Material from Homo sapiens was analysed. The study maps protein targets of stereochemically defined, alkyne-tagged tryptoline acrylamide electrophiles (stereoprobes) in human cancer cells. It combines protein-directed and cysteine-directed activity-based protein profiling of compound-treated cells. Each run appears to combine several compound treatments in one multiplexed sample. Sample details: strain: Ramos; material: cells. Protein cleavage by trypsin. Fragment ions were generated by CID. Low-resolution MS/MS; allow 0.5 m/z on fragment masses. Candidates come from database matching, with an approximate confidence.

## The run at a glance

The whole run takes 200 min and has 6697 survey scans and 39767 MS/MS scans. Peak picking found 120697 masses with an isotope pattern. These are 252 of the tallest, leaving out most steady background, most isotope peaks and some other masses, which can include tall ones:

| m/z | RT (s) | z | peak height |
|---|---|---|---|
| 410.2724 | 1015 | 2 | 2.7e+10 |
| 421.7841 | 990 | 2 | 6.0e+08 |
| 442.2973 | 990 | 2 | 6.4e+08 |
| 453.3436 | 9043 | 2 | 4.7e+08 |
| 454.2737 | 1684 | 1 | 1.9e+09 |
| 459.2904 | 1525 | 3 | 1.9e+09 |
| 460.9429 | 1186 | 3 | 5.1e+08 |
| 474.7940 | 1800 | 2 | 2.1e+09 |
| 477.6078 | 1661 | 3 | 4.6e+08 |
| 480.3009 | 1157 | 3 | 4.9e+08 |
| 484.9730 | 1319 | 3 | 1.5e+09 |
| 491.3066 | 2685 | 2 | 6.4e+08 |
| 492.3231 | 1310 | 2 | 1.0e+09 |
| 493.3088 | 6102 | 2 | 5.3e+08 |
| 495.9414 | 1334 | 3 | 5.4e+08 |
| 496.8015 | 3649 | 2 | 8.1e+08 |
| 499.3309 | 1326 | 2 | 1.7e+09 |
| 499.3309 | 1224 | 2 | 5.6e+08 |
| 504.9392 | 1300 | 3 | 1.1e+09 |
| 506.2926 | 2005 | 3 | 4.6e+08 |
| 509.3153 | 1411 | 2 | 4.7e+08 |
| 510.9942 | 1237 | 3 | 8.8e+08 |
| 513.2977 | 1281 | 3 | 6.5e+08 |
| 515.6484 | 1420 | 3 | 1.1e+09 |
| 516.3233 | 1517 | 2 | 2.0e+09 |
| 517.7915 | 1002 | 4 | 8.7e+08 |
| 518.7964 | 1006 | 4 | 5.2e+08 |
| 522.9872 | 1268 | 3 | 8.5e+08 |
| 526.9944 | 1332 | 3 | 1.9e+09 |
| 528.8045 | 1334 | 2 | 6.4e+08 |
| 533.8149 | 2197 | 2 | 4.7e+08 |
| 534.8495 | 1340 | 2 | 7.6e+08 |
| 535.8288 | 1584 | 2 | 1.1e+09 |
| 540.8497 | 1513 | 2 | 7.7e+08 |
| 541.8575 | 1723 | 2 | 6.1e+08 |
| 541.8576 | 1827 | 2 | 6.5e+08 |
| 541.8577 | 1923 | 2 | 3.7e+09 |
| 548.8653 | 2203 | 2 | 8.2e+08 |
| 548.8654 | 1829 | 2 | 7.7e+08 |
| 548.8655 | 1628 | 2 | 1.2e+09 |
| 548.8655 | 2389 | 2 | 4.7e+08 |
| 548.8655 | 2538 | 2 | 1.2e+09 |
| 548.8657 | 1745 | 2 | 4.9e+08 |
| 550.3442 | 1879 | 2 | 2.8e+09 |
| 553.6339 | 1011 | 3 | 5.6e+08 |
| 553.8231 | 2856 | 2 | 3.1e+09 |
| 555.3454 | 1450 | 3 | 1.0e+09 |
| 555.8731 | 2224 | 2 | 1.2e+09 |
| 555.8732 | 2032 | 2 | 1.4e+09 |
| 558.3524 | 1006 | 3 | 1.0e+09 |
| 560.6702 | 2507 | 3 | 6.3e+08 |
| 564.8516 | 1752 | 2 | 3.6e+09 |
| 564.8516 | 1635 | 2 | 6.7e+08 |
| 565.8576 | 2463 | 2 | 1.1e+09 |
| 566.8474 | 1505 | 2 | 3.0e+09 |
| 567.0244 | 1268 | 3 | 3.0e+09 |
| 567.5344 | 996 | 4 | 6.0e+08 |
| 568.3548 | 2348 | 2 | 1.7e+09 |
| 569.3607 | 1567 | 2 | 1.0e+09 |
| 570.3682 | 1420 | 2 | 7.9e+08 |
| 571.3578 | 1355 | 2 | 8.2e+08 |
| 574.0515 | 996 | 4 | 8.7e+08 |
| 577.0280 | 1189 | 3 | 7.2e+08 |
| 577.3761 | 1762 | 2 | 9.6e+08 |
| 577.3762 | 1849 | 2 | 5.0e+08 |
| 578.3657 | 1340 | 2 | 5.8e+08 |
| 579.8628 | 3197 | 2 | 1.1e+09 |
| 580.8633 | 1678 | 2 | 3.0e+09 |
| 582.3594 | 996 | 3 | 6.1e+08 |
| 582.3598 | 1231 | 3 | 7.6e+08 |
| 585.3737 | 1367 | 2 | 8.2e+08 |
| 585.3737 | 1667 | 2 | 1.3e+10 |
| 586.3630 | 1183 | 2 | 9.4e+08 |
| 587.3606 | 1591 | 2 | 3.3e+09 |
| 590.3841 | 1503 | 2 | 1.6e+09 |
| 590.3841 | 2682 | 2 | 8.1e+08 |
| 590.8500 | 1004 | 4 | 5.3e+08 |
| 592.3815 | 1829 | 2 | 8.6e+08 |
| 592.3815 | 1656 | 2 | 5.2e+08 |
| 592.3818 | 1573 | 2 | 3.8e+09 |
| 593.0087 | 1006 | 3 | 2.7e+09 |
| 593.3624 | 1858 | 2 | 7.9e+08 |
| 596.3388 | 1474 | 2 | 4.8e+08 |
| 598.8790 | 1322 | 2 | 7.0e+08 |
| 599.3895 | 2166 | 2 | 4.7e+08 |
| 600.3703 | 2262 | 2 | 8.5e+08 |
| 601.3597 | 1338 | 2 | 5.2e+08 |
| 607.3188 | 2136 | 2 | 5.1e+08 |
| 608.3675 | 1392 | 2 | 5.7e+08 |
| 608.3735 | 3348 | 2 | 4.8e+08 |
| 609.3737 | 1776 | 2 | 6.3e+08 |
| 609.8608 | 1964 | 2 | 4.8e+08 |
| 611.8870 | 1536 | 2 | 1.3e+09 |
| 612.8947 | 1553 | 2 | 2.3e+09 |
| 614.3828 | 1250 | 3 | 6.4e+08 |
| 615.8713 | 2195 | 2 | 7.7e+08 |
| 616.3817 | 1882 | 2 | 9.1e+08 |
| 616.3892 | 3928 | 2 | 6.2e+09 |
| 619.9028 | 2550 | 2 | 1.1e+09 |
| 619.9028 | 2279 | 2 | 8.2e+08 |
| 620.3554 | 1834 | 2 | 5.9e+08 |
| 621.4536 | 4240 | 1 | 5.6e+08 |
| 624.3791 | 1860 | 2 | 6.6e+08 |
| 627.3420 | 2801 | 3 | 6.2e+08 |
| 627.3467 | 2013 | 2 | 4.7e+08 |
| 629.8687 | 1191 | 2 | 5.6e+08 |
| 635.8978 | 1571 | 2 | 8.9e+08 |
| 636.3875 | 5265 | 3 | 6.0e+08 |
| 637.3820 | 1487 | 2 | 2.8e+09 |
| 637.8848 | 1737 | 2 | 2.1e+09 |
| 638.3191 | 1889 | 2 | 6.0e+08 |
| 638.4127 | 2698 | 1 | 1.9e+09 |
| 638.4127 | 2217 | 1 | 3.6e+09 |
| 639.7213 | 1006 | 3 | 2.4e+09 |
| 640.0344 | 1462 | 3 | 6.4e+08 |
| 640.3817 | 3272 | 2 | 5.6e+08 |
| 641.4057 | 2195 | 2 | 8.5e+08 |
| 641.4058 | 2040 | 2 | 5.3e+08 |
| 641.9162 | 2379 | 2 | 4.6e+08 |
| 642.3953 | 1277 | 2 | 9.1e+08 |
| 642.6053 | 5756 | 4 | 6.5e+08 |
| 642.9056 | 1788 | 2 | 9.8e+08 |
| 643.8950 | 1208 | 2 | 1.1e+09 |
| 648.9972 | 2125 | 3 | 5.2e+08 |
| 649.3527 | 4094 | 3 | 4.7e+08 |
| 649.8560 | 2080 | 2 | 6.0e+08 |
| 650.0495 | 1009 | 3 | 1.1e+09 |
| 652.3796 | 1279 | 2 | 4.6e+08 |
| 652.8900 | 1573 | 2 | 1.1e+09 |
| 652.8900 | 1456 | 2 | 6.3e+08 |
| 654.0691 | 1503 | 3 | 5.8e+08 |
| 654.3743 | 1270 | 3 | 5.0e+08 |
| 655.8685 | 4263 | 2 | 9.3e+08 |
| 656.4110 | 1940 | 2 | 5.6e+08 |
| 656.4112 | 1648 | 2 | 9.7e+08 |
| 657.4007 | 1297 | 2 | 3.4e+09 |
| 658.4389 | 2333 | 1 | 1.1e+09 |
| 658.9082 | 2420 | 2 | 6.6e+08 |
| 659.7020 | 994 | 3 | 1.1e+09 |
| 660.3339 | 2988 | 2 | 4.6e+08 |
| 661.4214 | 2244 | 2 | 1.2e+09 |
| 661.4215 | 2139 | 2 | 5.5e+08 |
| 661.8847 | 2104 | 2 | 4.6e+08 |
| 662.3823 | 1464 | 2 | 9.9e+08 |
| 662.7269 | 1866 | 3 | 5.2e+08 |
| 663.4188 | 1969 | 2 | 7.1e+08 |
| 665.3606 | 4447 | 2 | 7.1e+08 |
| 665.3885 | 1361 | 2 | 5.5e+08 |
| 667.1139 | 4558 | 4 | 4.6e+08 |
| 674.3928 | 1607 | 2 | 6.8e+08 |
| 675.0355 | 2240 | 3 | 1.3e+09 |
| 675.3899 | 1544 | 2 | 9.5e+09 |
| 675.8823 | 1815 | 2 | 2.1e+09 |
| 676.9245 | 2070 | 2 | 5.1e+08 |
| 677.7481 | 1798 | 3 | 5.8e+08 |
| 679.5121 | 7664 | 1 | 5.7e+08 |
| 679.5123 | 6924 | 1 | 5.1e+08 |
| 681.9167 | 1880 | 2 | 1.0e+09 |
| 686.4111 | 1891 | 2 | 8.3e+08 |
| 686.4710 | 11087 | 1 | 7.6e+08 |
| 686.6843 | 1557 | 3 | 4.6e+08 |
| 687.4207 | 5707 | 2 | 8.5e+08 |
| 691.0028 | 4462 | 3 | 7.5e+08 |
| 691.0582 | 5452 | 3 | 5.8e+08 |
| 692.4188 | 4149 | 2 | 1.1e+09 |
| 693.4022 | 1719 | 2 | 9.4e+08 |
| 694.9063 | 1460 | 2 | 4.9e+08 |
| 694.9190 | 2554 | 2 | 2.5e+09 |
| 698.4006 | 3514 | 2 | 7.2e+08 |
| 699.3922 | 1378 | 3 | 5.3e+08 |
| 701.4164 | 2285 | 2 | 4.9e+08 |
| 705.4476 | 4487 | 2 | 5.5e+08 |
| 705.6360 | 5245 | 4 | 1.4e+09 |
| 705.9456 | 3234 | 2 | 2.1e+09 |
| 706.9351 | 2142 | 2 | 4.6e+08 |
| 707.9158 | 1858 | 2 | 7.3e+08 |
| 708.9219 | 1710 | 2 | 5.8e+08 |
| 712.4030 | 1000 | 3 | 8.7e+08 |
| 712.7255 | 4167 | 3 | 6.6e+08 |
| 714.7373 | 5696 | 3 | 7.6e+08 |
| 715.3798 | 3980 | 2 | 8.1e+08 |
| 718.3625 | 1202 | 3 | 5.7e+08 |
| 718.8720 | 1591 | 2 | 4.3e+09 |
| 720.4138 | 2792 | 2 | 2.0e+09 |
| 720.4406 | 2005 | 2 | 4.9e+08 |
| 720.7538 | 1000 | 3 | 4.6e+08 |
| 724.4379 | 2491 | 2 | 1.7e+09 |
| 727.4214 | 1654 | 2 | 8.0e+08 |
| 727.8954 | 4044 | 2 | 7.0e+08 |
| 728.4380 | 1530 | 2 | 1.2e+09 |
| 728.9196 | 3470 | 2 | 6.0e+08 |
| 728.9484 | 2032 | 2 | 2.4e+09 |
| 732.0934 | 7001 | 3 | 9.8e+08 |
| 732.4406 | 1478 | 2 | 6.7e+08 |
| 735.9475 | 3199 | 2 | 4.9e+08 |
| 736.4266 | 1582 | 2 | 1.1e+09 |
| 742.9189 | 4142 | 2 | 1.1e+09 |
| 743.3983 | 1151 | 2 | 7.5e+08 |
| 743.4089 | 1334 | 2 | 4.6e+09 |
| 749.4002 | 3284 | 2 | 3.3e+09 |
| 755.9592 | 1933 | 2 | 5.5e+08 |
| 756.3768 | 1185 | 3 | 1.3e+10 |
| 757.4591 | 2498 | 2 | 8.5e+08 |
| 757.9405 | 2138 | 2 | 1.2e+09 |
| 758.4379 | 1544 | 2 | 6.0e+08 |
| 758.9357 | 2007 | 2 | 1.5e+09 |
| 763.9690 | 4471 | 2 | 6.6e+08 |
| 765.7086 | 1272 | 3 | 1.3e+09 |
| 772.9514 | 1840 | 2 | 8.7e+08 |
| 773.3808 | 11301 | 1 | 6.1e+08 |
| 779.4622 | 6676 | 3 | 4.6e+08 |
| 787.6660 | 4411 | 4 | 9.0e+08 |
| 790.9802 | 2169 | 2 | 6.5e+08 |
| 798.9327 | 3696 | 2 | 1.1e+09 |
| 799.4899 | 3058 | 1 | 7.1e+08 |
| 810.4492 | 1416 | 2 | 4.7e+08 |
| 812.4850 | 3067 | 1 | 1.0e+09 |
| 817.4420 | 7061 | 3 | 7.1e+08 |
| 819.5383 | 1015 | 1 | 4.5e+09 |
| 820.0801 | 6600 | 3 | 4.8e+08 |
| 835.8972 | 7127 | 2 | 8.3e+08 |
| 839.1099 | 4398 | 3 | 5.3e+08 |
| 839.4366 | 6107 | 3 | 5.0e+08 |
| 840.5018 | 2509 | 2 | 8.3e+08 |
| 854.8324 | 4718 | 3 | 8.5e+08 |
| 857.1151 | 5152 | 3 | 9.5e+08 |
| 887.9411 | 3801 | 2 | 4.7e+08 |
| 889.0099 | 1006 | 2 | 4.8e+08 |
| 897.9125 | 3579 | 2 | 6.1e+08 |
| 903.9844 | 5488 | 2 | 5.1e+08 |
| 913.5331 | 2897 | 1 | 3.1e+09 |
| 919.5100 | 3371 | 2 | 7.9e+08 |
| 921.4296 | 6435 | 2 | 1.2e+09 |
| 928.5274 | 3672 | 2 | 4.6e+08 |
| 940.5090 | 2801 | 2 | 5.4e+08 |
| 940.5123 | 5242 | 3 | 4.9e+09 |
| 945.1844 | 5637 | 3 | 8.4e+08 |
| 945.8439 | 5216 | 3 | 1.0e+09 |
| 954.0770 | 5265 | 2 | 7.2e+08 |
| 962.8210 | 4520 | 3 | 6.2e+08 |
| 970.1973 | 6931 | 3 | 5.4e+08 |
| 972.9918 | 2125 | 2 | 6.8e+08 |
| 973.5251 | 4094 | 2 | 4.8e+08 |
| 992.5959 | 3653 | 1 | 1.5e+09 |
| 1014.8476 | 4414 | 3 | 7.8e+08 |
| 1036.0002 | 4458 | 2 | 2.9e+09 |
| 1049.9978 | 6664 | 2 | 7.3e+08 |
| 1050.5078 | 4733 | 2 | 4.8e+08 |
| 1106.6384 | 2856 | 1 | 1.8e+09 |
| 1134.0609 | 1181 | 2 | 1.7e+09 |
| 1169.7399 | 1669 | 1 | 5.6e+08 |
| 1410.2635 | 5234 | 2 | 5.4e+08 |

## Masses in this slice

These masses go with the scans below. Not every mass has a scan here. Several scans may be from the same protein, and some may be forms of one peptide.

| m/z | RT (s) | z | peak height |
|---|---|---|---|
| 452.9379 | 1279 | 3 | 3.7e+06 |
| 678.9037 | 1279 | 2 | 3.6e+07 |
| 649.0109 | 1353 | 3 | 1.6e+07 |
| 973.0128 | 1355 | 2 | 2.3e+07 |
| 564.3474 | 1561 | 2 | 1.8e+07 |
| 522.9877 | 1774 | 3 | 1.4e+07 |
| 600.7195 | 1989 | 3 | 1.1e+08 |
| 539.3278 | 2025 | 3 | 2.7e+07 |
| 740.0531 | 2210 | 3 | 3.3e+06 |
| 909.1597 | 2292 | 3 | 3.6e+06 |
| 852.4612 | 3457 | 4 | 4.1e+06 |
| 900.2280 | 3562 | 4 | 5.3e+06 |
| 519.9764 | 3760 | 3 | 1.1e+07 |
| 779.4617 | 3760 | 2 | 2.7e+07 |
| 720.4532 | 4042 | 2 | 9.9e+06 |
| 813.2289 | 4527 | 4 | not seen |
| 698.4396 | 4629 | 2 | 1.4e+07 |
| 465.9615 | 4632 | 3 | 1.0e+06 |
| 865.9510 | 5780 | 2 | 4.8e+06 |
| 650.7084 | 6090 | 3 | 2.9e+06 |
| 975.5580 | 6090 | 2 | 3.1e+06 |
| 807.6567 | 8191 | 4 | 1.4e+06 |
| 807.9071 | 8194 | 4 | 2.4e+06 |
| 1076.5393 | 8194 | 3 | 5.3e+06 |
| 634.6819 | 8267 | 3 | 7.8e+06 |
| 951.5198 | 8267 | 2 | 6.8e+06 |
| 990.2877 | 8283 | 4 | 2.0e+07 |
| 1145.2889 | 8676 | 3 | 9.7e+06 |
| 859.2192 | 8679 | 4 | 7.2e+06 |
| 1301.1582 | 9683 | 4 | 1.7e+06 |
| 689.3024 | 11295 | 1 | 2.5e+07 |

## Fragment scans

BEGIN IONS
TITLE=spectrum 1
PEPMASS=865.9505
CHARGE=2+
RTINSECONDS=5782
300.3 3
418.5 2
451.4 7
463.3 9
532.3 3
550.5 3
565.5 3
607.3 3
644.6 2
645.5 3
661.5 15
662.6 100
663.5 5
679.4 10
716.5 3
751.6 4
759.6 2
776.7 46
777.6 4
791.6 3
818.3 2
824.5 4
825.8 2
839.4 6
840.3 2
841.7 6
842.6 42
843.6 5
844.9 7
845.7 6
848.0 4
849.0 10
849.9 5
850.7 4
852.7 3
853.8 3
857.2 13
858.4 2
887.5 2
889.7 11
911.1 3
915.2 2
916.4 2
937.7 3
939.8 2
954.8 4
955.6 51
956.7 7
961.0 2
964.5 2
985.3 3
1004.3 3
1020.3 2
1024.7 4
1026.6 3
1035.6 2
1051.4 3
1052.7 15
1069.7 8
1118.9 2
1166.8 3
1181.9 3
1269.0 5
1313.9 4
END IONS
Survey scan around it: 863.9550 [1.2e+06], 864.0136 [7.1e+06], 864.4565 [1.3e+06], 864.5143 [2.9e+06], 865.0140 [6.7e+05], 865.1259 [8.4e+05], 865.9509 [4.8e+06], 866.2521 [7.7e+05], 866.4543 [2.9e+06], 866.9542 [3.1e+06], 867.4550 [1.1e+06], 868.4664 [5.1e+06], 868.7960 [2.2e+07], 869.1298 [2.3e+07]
Candidates:
1) (ac)-GSLYSEYLNPNK(tmtpro), 99%
Fragment ions: b3 = 300.3, y1 = 451.4, b4 = 463.3, b5-18 = 532.3, b5 = 550.5, y2 = 565.5, y3-18 = 644.6, y3-17 = 645.5, b6-18 = 661.5, y3 = 662.6, y3 isotope = 663.5, b6 = 679.4, y9^2+ = 716.5, y4-17 = 759.6, y4 = 776.7, y4 isotope = 777.6, b7-18 = 824.5, b7 = 842.6, b7 isotope = 843.6, precursor-18^2+ = 857.2, y5 = 889.7, b8 = 955.6, b8 isotope = 956.7, y6 = 1052.7, b9 = 1069.7, b10 = 1166.8, y7 = 1181.9

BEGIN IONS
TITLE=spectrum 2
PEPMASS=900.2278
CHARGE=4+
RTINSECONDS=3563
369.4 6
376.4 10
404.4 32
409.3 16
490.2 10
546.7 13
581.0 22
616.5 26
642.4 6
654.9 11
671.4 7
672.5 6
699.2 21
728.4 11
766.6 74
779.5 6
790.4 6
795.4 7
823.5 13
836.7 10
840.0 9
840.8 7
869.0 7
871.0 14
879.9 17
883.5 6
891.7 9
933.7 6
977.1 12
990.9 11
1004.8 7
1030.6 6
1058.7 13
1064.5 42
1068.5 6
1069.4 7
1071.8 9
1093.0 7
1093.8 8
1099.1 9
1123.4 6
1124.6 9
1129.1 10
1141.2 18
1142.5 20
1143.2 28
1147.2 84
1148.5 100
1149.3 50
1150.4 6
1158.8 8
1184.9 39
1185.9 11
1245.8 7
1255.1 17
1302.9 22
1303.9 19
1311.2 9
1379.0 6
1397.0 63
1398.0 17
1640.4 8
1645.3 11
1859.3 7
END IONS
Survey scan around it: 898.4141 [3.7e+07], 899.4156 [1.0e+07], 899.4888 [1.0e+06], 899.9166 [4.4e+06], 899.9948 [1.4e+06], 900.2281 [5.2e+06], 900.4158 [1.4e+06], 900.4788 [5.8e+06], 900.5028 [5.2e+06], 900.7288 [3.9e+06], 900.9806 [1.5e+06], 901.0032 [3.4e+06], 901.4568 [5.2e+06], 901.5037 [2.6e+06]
Candidates:
1) (tmtpro)-K(tmtpro)QLISEK(tmtpro)PSQEDGNTTEEFDSFR, 85%
Fragment ions: b1^2+ = 369.4, y3 = 409.3, b3^2+ = 490.2, b4^2+ = 546.7, y5 = 671.4, b14^3+ = 823.5, y19^3+ = 836.7, b7^2+ = 871.0, b17^3+ = 933.7, y8 = 1030.6, b21^3+ = 1093.0, b12^2+ = 1148.5

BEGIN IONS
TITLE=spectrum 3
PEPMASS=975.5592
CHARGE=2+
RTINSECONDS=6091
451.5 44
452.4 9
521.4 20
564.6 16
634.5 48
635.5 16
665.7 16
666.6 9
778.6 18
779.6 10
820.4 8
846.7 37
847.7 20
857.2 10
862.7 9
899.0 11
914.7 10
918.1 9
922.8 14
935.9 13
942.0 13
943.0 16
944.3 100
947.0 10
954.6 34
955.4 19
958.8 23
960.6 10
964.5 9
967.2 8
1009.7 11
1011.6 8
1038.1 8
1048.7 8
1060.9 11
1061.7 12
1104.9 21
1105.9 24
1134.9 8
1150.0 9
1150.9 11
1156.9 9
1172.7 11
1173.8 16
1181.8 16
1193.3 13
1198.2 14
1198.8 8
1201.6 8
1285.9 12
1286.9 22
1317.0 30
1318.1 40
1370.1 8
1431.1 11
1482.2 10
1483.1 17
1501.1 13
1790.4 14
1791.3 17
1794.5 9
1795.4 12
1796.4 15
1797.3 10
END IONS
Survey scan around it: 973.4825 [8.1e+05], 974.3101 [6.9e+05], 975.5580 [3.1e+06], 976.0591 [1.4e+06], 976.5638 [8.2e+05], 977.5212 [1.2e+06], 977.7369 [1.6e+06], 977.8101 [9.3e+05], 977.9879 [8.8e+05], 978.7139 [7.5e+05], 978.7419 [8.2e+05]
Candidates:
1) (tmtpro)-SELPDYYLTIK(tmtpro), 99%
Fragment ions: y1 = 451.5, y1 isotope = 452.4, b2 = 521.4, y2 = 564.6, b3 = 634.5, b3 isotope = 635.5, y3 = 665.7, y3 isotope = 666.6, y4 = 778.6, y4 isotope = 779.6, b5 = 846.7, b5 isotope = 847.7, b6 = 1009.7, y6 = 1104.9, b7 = 1172.7, b8 = 1285.9, y8 = 1317.0

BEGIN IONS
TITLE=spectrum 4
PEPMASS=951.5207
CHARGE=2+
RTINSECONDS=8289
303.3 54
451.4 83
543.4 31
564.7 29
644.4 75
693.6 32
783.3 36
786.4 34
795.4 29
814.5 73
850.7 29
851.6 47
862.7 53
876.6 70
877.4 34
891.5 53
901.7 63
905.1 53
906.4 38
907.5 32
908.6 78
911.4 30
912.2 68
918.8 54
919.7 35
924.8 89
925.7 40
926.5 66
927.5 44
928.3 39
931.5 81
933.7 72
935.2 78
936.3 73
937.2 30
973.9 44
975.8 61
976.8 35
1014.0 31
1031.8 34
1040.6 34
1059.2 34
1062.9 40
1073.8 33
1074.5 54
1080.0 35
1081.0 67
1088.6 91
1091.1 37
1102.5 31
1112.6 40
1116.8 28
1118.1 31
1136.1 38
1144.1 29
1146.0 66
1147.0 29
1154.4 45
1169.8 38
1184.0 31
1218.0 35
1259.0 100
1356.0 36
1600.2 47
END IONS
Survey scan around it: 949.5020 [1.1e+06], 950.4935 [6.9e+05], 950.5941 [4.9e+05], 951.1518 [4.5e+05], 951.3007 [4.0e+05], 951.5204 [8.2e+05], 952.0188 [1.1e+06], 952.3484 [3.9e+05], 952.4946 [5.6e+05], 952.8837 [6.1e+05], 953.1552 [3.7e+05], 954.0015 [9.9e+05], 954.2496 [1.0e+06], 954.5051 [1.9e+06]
Candidates:
1) (tmtpro)-EIWELIGIPEDQR, 99%
Fragment ions: y2 = 303.3, y5 = 644.4, y7 = 814.5, b4 = 862.7, b5 = 975.8, b5 isotope = 976.8, y9 = 1040.6, b7 = 1146.0, b7 isotope = 1147.0, y10 = 1169.8, b8 = 1259.0, y11 or b9 = 1356.0

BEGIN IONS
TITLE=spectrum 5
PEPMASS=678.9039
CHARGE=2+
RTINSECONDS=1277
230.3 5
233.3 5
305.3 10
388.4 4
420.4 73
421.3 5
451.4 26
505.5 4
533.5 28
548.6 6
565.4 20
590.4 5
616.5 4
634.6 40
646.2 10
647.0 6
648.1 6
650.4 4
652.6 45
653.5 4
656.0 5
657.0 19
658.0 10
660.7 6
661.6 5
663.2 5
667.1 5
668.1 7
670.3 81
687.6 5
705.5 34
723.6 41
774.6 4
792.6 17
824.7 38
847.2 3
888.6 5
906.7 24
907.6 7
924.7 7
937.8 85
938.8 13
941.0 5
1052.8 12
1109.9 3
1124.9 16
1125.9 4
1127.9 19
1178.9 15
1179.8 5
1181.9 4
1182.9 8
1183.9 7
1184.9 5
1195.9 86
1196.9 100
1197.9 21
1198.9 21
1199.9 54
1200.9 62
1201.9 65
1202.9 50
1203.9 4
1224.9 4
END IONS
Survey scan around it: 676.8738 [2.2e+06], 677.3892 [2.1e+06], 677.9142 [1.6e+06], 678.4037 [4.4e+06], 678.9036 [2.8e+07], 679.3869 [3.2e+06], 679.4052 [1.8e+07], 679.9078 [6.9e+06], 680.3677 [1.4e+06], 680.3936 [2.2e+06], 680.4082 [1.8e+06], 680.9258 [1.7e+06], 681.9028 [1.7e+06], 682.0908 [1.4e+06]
Candidates:
1) (tmtpro)-DLTASNK(tmtpro), 99%
Fragment ions: b1 = 420.4, b1 isotope = 421.3, y1 = 451.4, a2 = 505.5, b2 = 533.5, y2-17 = 548.6, y2 = 565.4, b3-18 = 616.5, b3 = 634.6, y3 = 652.6, y3 isotope = 653.5, precursor-18^2+ = 670.3, b4-18 = 687.6, b4 = 705.5, y4 = 723.6, b5-18 = 774.6, b5 = 792.6, y5 = 824.7, b6-18 = 888.6, b6 = 906.7, b6 isotope = 907.6, y6 = 937.8, y6 isotope = 938.8

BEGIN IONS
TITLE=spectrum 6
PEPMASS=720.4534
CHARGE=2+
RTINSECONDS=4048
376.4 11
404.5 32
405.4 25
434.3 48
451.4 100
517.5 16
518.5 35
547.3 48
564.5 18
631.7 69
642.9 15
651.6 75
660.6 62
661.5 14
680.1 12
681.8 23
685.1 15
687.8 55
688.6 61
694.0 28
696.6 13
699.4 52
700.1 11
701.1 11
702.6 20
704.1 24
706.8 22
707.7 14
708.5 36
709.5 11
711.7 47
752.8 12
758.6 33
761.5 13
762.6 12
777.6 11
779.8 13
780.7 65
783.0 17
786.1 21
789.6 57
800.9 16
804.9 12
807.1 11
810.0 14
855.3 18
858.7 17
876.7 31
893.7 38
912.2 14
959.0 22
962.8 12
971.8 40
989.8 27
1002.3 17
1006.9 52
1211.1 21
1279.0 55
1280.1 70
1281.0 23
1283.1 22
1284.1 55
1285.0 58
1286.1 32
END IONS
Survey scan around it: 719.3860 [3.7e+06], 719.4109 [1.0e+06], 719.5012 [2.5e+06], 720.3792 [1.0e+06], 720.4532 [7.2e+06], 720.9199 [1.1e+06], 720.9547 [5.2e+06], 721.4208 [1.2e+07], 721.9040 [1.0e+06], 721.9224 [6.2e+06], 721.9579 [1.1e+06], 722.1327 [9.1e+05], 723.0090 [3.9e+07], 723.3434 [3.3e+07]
Candidates:
1) (tmtpro)-ELIESIK(tmtpro), 60%
2) (tmtpro)-EIIESLK(tmtpro), 35%
Mass alone cannot separate the I and L versions.
Fragment ions for the leading candidate: b1 = 434.3, y1 = 451.4, b2 = 547.3, y2 = 564.5, y3 = 651.6, b3 = 660.6, b3 isotope = 661.5, precursor-18^2+ = 711.7, y4 = 780.7, b4 = 789.6, b5 = 876.7, y5 = 893.7, b6 or y6-17 = 989.8, y6 = 1006.9

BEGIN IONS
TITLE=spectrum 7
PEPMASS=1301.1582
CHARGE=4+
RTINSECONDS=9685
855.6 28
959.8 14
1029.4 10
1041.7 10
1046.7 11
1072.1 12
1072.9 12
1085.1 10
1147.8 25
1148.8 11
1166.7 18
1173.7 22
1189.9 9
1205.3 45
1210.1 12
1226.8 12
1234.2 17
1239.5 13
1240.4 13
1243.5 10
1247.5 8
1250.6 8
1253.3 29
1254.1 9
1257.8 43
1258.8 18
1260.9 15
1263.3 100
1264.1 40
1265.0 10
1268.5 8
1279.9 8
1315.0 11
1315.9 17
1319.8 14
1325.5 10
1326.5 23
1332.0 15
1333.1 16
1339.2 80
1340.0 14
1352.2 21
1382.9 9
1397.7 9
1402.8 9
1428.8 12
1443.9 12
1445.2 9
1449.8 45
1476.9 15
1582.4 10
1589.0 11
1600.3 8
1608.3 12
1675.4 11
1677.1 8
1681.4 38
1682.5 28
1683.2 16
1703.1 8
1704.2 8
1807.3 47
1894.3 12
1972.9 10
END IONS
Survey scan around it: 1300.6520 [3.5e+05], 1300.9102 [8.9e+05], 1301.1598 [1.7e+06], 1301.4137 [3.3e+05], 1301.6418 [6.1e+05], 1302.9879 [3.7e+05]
Candidates:
1) (tmtpro)-SQGYDWSEPFSPGEDEFK(tmtpro)C(cam)PIK(tmtpro)EEIALTSGEWEVLAR with an M+2 precursor, 90%
Fragment ions: b5 = 855.6, y8 = 959.8, y21^3+ = 1029.4, b6 = 1041.7, y9 = 1046.7, y10 = 1147.8, y10 isotope = 1148.8, b23^3+ = 1210.1, b8 = 1257.8, b8 isotope = 1258.8, y11 = 1260.9, y12 = 1332.0, y12 isotope = 1333.1, b11 = 1589.0, y15 = 1703.1, y15 isotope = 1704.2

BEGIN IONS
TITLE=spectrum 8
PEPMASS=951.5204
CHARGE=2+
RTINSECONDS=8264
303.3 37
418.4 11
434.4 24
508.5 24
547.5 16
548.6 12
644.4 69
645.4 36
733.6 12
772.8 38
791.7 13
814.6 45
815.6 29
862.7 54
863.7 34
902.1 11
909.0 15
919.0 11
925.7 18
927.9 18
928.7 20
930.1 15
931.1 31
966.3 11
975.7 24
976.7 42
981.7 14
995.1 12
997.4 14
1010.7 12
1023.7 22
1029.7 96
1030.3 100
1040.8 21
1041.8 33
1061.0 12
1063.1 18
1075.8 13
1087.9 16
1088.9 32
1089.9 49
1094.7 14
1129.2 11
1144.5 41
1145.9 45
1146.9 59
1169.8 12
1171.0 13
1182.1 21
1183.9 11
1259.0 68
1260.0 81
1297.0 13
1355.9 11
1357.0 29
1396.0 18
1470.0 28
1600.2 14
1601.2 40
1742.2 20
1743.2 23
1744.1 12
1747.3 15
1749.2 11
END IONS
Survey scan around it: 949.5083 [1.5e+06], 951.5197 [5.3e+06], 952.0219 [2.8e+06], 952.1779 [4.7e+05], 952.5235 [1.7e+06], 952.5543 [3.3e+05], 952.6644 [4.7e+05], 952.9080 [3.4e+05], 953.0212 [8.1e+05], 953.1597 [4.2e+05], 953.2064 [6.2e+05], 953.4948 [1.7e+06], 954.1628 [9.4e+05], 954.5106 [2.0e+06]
Same precursor as scan 4 and at about the same time. The peaks in common include scan 4's b5, b7, b8, y2, y5, y7, y9 and y10.
Candidates:
1) (tmtpro)-EIWELIGIPEDQR, 99%
Fragment ions: y2 = 303.3, y3 = 418.4, b1 = 434.4, y4 or b2 = 547.5, y5 = 644.4, y5 isotope = 645.4, b3 = 733.6, y7 = 814.6, y7 isotope = 815.6, b4 = 862.7, b4 isotope = 863.7, b5 = 975.7, y9-17 = 1023.7, y9 = 1040.8, b6 = 1088.9, b7 = 1145.9, y10 = 1169.8, b8 = 1259.0, b9 or y11 = 1355.9

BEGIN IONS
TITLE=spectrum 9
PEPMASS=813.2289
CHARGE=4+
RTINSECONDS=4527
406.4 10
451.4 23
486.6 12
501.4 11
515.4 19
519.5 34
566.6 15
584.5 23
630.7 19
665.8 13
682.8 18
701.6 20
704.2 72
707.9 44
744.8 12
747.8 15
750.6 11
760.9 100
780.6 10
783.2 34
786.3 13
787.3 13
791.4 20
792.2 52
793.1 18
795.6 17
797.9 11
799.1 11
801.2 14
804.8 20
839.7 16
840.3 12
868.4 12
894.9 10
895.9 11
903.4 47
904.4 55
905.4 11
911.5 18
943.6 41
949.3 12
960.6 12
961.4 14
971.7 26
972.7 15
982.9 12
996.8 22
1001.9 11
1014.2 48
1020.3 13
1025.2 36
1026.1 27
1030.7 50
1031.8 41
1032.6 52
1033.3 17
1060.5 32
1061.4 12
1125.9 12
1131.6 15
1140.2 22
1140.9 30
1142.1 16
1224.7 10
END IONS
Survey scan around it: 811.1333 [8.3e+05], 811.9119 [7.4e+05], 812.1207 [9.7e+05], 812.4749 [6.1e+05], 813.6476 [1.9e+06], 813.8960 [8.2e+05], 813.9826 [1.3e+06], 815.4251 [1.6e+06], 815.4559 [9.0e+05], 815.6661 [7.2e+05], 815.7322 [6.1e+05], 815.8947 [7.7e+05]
Candidates:
1) (tmtpro)-TLPQQESLEIELAEEK(tmtpro)PVK(tmtpro)R, 99%
Fragment ions: b1 = 406.4, b2-18 or b6^2+ = 501.4, b2 = 519.5, y14^3+ = 750.6, y8^2+ = 783.2, y9^2+ = 839.7, y10^2+ = 904.4, b14^2+ = 943.6, y11^2+ = 960.6, y12^2+ = 1025.2, b16^2+ = 1224.7

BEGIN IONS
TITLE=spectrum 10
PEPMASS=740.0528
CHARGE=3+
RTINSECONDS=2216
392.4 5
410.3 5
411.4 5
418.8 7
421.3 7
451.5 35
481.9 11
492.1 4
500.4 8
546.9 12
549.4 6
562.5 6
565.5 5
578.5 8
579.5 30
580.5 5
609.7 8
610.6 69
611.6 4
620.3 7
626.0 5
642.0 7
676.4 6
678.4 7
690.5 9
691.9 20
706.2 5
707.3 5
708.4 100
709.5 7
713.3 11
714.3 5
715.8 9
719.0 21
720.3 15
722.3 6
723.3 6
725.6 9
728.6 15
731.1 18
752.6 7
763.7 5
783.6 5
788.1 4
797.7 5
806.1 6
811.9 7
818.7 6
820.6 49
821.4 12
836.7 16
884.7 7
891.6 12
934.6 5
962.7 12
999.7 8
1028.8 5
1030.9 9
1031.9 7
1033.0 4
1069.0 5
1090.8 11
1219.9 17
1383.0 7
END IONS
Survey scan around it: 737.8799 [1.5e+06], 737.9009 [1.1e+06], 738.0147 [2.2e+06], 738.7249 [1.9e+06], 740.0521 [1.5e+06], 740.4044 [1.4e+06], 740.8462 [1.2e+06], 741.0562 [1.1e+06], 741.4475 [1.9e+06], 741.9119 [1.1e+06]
Candidates:
1) (tmtpro)-SWGQQAQEYQEQK(tmtpro), 99%
Fragment ions: b1 = 392.4, y1 = 451.5, b6^2+ = 481.9, y5^2+ = 500.4, b2 = 578.5, y2 = 579.5, y2 isotope = 580.5, b8^2+ = 610.6, y3-18 = 690.5, b9^2+ = 691.9, y3 = 708.4, y3 isotope = 709.5, y9^2+ = 728.6, b4 = 763.7, y4-18 = 818.7, b11^2+ = 820.6, y4 = 836.7, b12^2+ = 884.7, b5 = 891.6, b6 = 962.7, y5 = 999.7, b7 = 1090.8, b8 = 1219.9, b9 = 1383.0

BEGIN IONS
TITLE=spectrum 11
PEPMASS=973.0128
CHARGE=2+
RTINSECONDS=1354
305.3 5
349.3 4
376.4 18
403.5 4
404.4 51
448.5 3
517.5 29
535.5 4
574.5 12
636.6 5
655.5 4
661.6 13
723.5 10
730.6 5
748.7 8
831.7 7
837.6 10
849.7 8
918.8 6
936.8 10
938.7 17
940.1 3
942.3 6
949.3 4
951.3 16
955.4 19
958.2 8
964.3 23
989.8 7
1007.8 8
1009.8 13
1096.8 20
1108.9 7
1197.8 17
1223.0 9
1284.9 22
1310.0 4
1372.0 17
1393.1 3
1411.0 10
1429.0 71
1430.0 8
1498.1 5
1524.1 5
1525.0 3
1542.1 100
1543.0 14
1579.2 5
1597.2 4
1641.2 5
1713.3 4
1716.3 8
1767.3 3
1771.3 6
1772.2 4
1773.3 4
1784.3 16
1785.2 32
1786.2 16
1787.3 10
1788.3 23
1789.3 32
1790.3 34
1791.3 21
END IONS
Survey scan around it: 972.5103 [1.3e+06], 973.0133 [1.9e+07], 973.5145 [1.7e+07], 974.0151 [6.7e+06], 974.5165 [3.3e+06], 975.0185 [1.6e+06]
Candidates:
1) (tmtpro)-VLGSSTSATNSTSVSSR, 99%
Fragment ions: y3 = 349.3, a1 = 376.4, b1 = 404.4, y4 = 448.5, b2 or y5-18 = 517.5, y5 = 535.5, b3 = 574.5, y6 = 636.6, b4 = 661.6, y7 = 723.5, b5-18 = 730.6, b5 = 748.7, b6-18 = 831.7, y8 = 837.6, b6 = 849.7, b7-18 = 918.8, b7 = 936.8, y9 = 938.7, precursor-18^2+ = 964.3, b8-18 = 989.8, b8 = 1007.8, y10 = 1009.8, y11 = 1096.8, b9 = 1108.9, y12 = 1197.8, b10 = 1223.0, y13 = 1284.9, b11 = 1310.0, y14 = 1372.0, b12-18 = 1393.1, b12 = 1411.0, y15 = 1429.0, y15 isotope = 1430.0, b13 = 1498.1, y16-18 = 1524.1, y16 = 1542.1, y16 isotope = 1543.0, b14-18 = 1579.2, b14 = 1597.2, b16 = 1771.3, b16 isotope = 1772.2

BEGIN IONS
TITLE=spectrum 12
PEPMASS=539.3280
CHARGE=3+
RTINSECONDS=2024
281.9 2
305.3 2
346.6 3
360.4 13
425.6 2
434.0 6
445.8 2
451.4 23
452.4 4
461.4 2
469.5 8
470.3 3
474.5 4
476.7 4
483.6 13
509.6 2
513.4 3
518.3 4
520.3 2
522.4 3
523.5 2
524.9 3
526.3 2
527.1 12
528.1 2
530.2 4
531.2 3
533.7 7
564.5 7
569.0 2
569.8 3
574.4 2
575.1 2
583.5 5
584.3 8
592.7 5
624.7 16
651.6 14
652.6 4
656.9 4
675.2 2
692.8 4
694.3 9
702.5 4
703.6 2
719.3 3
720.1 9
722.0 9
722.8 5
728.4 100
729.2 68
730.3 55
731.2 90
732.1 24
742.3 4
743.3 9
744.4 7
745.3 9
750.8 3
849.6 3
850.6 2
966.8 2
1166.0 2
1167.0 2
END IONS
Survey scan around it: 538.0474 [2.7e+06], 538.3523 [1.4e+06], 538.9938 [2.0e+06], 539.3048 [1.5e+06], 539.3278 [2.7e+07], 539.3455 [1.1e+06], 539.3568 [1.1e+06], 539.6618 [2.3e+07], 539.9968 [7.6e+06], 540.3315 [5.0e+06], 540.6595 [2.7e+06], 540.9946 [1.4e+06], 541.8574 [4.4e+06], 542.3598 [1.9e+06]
Candidates:
1) (tmtpro)-REEFVSIK(tmtpro), 99%
Fragment ions: b3^2+ = 360.4, b4^2+ = 434.0, y1 = 451.4, y1 isotope = 452.4, b1 = 461.4, b5^2+ = 483.6, b6^2+ = 527.1, y2 = 564.5, b7^2+ = 583.5, y3 = 651.6, y3 isotope = 652.6, b3-17 = 702.5, b3-17 isotope = 703.6, y4 = 750.8

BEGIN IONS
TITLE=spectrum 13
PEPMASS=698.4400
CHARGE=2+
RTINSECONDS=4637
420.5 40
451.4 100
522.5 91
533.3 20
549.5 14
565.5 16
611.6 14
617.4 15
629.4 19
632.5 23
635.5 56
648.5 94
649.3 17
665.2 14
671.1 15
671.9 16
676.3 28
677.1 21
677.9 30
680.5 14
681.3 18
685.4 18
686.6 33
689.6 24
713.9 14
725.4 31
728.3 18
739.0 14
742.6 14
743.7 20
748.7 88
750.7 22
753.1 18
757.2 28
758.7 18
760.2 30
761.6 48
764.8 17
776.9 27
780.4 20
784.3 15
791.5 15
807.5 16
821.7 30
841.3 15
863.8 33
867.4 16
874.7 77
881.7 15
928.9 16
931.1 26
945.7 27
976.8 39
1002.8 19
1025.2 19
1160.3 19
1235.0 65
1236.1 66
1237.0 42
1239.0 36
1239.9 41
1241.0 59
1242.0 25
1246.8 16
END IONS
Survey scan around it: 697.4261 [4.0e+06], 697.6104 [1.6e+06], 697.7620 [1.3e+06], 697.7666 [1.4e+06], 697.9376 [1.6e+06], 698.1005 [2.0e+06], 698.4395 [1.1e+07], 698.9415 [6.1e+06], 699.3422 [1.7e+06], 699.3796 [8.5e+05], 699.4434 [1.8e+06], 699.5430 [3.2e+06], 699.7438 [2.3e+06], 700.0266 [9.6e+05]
Candidates:
1) (tmtpro)-DIDLLAK(tmtpro), 99%
Fragment ions: b1 = 420.5, y1 = 451.4, y2 = 522.5, y3 = 635.5, b3 = 648.5, b3 isotope = 649.3, precursor-18^2+ = 689.6, y4 = 748.7, b4 = 761.6, y5 = 863.8, b5 = 874.7, b6 = 945.7, y6 = 976.8

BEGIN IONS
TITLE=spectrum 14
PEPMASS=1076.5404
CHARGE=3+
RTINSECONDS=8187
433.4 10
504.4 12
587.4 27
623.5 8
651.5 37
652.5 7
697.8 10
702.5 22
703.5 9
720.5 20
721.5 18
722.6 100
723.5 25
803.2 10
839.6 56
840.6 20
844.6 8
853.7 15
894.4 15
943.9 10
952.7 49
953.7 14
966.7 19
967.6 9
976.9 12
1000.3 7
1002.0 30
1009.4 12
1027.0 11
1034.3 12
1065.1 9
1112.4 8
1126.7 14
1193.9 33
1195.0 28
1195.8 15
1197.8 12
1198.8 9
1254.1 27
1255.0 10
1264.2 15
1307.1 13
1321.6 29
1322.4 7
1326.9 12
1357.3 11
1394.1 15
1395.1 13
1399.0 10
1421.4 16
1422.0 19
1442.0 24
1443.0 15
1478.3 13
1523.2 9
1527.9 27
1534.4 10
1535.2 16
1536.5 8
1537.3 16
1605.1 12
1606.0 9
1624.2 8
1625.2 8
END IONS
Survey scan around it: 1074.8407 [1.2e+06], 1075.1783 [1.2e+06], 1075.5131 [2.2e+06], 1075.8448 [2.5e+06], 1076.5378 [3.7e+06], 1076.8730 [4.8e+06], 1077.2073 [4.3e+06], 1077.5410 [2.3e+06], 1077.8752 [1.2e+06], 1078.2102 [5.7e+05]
Candidates:
1) (tmtpro)-QAFAPFC(cam)AEDYTESLLQLHDAEIVR, 99%
Fragment ions: b1 = 433.4, b2 = 504.4, y5 = 587.4, a3 = 623.5, b3 = 651.5, b3 isotope = 652.5, y12^2+ = 697.8, y6 = 702.5, y6 isotope = 703.5, b4 = 722.6, b4 isotope = 723.5, y7 = 839.6, y7 isotope = 840.6, b12-18^2+ = 844.6, b12^2+ = 853.7, y15^2+ = 894.4, y8 = 952.7, y8 isotope = 953.7, b6 = 966.7, b6 isotope = 967.6, b7 = 1126.7, y10 = 1193.9, y10 isotope = 1195.0, b8 = 1197.8, b8 isotope = 1198.8, b20^2+ = 1321.6, b9 = 1326.9, b22^2+ = 1421.4

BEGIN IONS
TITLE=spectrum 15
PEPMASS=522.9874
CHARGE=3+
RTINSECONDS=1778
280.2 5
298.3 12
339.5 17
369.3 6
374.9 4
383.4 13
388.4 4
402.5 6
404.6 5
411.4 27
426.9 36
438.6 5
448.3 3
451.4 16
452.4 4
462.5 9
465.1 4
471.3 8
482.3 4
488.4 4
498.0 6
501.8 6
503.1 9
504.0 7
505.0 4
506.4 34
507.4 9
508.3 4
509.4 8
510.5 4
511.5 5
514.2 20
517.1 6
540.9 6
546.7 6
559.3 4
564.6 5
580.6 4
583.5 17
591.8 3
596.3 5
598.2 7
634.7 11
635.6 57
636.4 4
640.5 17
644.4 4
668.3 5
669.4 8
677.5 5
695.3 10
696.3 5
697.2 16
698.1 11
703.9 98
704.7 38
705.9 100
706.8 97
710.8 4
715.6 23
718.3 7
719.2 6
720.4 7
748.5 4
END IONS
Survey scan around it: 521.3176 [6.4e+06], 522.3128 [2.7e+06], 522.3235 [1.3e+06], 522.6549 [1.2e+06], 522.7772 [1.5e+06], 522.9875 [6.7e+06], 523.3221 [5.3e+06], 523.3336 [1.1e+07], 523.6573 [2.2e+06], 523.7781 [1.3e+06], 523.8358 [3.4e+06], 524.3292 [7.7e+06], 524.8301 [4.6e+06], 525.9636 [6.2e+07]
Candidates:
1) (tmtpro)-K(tmtpro)DALENLR, 95%
Fragment ions: b2^2+ = 426.9, b3^2+ = 462.5, y4-17 = 514.2, b5^2+ = 583.5, b6^2+ = 640.5, y5 = 644.4, b7^2+ = 697.2, y6 = 715.6

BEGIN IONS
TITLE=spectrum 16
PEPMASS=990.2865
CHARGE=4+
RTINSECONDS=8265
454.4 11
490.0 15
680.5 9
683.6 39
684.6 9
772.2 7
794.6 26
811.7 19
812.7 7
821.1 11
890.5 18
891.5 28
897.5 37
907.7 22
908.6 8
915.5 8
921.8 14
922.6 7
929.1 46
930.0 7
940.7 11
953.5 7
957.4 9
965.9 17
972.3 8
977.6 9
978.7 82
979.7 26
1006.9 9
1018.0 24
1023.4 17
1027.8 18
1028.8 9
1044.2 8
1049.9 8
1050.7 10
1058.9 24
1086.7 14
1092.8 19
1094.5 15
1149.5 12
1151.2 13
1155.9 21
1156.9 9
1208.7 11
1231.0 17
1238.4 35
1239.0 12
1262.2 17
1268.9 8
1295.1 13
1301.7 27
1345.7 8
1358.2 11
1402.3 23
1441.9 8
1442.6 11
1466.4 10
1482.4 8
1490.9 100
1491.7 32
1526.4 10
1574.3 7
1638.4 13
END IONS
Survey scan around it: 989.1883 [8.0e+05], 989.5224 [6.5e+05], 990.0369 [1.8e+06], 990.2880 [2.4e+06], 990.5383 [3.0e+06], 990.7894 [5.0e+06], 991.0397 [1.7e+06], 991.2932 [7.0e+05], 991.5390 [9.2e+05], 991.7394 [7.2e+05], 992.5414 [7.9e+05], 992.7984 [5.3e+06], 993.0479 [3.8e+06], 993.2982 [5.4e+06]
Candidates:
1) (tmtpro)-ESDTGLAPPALWDLAADK(tmtpro)Q(deam)TLQSEQPLQVAR, 90%
Fragment ions: b7^2+ = 490.0, y6 = 683.6, y6 isotope = 684.6, b12^2+ = 772.2, b5 = 794.6, y7 = 811.7, y7 isotope = 812.7, b6 = 907.7, b6 isotope = 908.6, b15^2+ = 921.8, y8 = 940.7, b16^2+ = 957.4, b7 = 978.7, b7 isotope = 979.7, y9 = 1027.8, y9 isotope = 1028.8, y18^2+ = 1151.2, y10 = 1155.9, y10 isotope = 1156.9, b18^2+ = 1231.0, y11 = 1268.9, b21^2+ = 1402.3, y23^2+ = 1442.6, b22^2+ = 1466.4, y24^2+ = 1490.9, y25^2+ = 1526.4, b25^2+ = 1638.4

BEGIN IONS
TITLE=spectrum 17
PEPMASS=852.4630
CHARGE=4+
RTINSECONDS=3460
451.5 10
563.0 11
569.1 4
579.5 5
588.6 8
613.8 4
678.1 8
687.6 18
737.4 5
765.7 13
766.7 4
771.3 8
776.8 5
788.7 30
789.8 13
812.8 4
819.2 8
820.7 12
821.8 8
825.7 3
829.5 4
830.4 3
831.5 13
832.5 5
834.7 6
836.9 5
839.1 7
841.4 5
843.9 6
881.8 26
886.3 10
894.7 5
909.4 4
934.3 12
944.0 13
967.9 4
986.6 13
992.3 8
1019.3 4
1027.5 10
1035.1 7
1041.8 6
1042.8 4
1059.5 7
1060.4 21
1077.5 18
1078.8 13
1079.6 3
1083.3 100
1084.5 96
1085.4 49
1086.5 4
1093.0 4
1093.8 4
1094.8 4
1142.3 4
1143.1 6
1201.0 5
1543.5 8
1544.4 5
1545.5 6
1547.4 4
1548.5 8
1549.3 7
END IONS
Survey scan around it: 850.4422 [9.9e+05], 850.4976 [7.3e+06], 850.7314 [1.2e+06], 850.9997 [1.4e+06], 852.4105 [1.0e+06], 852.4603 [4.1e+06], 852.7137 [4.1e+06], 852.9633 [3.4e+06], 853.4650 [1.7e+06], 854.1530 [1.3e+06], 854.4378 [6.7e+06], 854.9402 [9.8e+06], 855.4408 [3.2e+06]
Candidates:
1) (tmtpro)-EK(tmtpro)EETEGETEYK(tmtpro)FEWQK(tmtpro), 99%
Fragment ions: y1 = 451.5, b4^2+ = 563.0, y2 = 579.5, b6^2+ = 678.1, y6^2+ = 737.4, y3 = 765.7, y3 isotope = 766.7, b8^2+ = 771.3, b14^3+ = 881.8, b10^2+ = 886.3, y4 = 894.7, y9^2+ = 934.3, y11^2+ = 1027.5, y13^2+ = 1142.3

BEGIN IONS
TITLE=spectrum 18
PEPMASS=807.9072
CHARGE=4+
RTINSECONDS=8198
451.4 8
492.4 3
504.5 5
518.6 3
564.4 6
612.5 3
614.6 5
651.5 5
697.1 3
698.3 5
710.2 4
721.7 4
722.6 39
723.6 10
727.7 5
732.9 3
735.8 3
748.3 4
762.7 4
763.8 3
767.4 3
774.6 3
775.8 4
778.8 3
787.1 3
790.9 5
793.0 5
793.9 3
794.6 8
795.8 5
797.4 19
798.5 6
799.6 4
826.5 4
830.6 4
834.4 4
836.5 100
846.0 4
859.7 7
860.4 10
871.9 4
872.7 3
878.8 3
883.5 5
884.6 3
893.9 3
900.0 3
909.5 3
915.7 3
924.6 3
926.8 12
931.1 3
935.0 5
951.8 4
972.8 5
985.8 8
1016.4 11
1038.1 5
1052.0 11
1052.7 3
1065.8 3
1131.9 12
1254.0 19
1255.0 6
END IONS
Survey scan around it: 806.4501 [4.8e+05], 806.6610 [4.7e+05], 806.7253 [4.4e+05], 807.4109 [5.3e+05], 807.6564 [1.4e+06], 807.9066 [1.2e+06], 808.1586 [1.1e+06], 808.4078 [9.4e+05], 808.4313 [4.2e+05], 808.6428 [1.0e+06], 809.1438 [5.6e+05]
Candidates:
1) (tmtpro)-QAFAPFC(cam)AEDYTESLLQLHDAEIVR with an M+1 precursor, 45%
Fragment ions: b3 = 651.5, b4 = 722.6, b4 isotope = 723.6, y21^3+ = 836.5, y24-18^3+ or y24-17^3+ = 926.8, y17^2+ = 1016.4, y18^2+ = 1052.0, y19^2+ = 1131.9, y21^2+ = 1254.0

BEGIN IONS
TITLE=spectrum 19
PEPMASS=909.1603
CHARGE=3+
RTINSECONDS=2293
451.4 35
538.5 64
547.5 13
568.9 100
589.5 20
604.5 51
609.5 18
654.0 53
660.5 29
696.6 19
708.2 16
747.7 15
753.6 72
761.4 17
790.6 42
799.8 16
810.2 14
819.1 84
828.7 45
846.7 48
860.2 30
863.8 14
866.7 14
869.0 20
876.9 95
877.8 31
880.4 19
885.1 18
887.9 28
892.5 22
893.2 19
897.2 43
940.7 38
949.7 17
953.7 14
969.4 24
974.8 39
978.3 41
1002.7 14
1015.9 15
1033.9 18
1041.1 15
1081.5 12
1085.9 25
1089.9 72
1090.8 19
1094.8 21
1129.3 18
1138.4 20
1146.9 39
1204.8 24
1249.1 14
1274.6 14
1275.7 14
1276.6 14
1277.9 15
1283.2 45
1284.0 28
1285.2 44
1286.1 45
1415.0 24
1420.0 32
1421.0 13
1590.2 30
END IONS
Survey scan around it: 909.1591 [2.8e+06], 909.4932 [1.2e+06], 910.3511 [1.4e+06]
Candidates:
1) (tmtpro)-K(tmtpro)LGNDAVSQDSSSPALSGVER, 99%
Fragment ions: y5 = 547.5, b6^2+ = 604.5, y6 = 660.5, b10-18^2+ = 810.2, b10^2+ = 819.1, y8 = 828.7, b13^2+ = 949.7, y10 = 1002.7, b15^2+ = 1033.9, b16-18^2+ = 1081.5, y11 = 1089.9, y11 isotope = 1090.8, y12 = 1204.8, y14 = 1420.0, y14 isotope = 1421.0, y16 = 1590.2

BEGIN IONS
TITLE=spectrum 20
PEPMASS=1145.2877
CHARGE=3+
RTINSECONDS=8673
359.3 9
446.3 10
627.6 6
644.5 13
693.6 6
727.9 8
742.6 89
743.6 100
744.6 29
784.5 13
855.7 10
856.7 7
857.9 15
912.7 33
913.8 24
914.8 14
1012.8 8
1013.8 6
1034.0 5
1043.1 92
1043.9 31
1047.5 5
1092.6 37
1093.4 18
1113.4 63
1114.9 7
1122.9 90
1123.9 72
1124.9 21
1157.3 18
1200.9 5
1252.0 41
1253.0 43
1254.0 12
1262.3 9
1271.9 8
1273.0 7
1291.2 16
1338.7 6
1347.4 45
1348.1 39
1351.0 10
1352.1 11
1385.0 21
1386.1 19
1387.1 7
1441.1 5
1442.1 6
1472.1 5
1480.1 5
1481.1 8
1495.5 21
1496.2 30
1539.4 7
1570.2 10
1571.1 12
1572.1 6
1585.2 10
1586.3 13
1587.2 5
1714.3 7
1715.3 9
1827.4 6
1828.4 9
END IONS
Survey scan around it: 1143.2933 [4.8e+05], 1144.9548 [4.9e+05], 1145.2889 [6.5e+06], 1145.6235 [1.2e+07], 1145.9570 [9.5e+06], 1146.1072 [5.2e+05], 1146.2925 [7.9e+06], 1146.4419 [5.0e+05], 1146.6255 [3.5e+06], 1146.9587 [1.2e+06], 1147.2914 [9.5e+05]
Candidates:
1) (tmtpro)-GPGQVPTATSALSLELQEVEPLGLPQASPSR, 99%
Fragment ions: y3 = 359.3, y4 = 446.3, b4 = 644.5, y7 = 742.6, b5 = 743.6, b5 isotope = 744.6, y8 = 855.7, y8 isotope = 856.7, b15^2+ = 857.9, y9 = 912.7, y9 isotope = 913.8, b8 = 1012.8, b8 isotope = 1013.8, b18-18^2+ = 1034.0, y11 = 1122.9, y11 isotope = 1123.9, b10 = 1200.9, y12 = 1252.0, b22-18^2+ = 1253.0, b11 = 1271.9, b11 isotope = 1273.0, y13 = 1351.0, b12 = 1385.0, b12 isotope = 1386.1, b13 = 1472.1, y14 = 1480.1, b14 = 1585.2, b15 = 1714.3, b15 isotope = 1715.3, b16 = 1827.4

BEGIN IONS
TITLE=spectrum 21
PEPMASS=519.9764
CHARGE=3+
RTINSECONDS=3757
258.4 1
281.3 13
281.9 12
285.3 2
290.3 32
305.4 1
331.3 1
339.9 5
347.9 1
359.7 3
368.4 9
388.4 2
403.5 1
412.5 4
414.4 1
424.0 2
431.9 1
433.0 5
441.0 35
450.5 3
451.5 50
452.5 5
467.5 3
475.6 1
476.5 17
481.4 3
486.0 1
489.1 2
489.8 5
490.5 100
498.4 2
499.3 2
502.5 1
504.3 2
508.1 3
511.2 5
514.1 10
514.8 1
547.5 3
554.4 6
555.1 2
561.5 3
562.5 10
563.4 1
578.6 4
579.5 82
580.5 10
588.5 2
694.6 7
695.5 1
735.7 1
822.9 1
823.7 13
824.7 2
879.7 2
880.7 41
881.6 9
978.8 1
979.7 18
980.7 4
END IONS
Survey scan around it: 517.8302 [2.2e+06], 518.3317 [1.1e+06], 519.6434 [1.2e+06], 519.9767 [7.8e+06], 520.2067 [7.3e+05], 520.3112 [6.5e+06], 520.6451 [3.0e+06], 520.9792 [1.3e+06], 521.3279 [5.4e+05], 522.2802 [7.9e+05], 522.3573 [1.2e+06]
Candidates:
1) (tmtpro)-ELFEGVQK(tmtpro), 99%
Fragment ions: y2^2+ = 290.3, y3^2+ = 339.9, y4^2+ = 368.4, b4^2+ = 412.5, y5-18^2+ = 424.0, y5^2+ = 433.0, b5^2+ = 441.0, y1 = 451.5, y1 isotope = 452.5, b6^2+ = 490.5, precursor-18^3+ = 514.1, b2 = 547.5, y2-18 = 561.5, y2-17 = 562.5, y2-17 isotope = 563.4, y2 = 579.5, y2 isotope = 580.5, b3 = 694.6, b3 isotope = 695.5, y4 = 735.7, b4 = 823.7, b4 isotope = 824.7, b5 = 880.7, b5 isotope = 881.6, b6 = 979.7, b6 isotope = 980.7

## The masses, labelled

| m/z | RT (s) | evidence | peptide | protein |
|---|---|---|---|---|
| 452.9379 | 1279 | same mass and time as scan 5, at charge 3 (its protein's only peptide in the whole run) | (tmtpro)-DLTASNK(tmtpro) | KCNK12 (rests on one peptide) |
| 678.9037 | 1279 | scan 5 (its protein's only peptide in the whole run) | (tmtpro)-DLTASNK(tmtpro) | KCNK12 (rests on one peptide) |
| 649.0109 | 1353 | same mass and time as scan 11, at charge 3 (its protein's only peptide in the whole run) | (tmtpro)-VLGSSTSATNSTSVSSR | PCLAF (rests on one peptide) |
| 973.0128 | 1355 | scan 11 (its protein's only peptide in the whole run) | (tmtpro)-VLGSSTSATNSTSVSSR | PCLAF (rests on one peptide) |
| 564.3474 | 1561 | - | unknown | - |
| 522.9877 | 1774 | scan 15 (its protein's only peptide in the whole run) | (tmtpro)-K(tmtpro)DALENLR | BCL10 (rests on one peptide) |
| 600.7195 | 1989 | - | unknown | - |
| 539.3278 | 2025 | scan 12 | (tmtpro)-REEFVSIK(tmtpro) | PRC1 |
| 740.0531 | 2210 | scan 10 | (tmtpro)-SWGQQAQEYQEQK(tmtpro) | CARMIL1 |
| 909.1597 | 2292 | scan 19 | (tmtpro)-K(tmtpro)LGNDAVSQDSSSPALSGVER | CARMIL1 |
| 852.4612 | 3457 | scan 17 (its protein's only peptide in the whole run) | (tmtpro)-EK(tmtpro)EETEGETEYK(tmtpro)FEWQK(tmtpro) | CIR1 (rests on one peptide) |
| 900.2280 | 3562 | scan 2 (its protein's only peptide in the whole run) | (tmtpro)-K(tmtpro)QLISEK(tmtpro)PSQEDGNTTEEFDSFR | CAMLG (rests on one peptide) |
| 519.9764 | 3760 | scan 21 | (tmtpro)-ELFEGVQK(tmtpro) | PRC1 |
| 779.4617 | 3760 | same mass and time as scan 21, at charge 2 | (tmtpro)-ELFEGVQK(tmtpro) | PRC1 |
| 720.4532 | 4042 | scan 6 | (tmtpro)-ELIESIK(tmtpro) (I or L uncertain) | CARMIL1 (or a close relative) |
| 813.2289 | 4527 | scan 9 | (tmtpro)-TLPQQESLEIELAEEK(tmtpro)PVK(tmtpro)R | CARMIL1 |
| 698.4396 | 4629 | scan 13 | (tmtpro)-DIDLLAK(tmtpro) | PBRM1 |
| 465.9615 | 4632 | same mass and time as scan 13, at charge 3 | (tmtpro)-DIDLLAK(tmtpro) | PBRM1 |
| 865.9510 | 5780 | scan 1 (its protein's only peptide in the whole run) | (ac)-GSLYSEYLNPNK(tmtpro) | S1PR2 (rests on one peptide) |
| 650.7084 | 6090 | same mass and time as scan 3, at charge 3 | (tmtpro)-SELPDYYLTIK(tmtpro) | PBRM1 |
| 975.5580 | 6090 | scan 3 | (tmtpro)-SELPDYYLTIK(tmtpro) | PBRM1 |
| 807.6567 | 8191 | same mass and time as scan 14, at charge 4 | (tmtpro)-QAFAPFC(cam)AEDYTESLLQLHDAEIVR | PRC1 |
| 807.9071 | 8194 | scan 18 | (tmtpro)-QAFAPFC(cam)AEDYTESLLQLHDAEIVR with an M+1 precursor (only a guess) | PRC1, if the peptide is right |
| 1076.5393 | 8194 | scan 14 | (tmtpro)-QAFAPFC(cam)AEDYTESLLQLHDAEIVR | PRC1 |
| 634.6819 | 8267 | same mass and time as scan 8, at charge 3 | (tmtpro)-EIWELIGIPEDQR | PRC1 |
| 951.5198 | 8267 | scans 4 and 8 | (tmtpro)-EIWELIGIPEDQR | PRC1 |
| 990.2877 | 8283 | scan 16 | (tmtpro)-ESDTGLAPPALWDLAADK(tmtpro)Q(deam)TLQSEQPLQVAR | PSMC2 |
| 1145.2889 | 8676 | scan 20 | (tmtpro)-GPGQVPTATSALSLELQEVEPLGLPQASPSR | EDC4 |
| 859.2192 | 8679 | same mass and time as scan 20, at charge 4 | (tmtpro)-GPGQVPTATSALSLELQEVEPLGLPQASPSR | EDC4 |
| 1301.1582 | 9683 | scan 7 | (tmtpro)-SQGYDWSEPFSPGEDEFK(tmtpro)C(cam)PIK(tmtpro)EEIALTSGEWEVLAR with an M+2 precursor | DPP9 |
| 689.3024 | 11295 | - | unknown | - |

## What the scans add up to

- Scans 3 and 13: 2 peptides of Protein polybromo-1 (PBRM1, Q86U86). These scans cover residues 251-257 and 691-701 of its 1689 residues.
- Scans 4, 8, 12, 14 and 21: 4 peptides of Protein regulator of cytokinesis 1 (PRC1, O43663). These scans cover residues 24-36, 171-178, 316-340 and 350-357 of its 620 residues. Scan 18 may belong here too.
- Scans 6, 9, 10 and 19: 4 peptides of F-actin-uncapping protein LRRC16A (CARMIL1, Q5VZK9). These scans cover residues 11-17, 874-893, 1185-1205 and 1331-1343 of its 1371 residues. 1 of the peptides could also come from a close relative.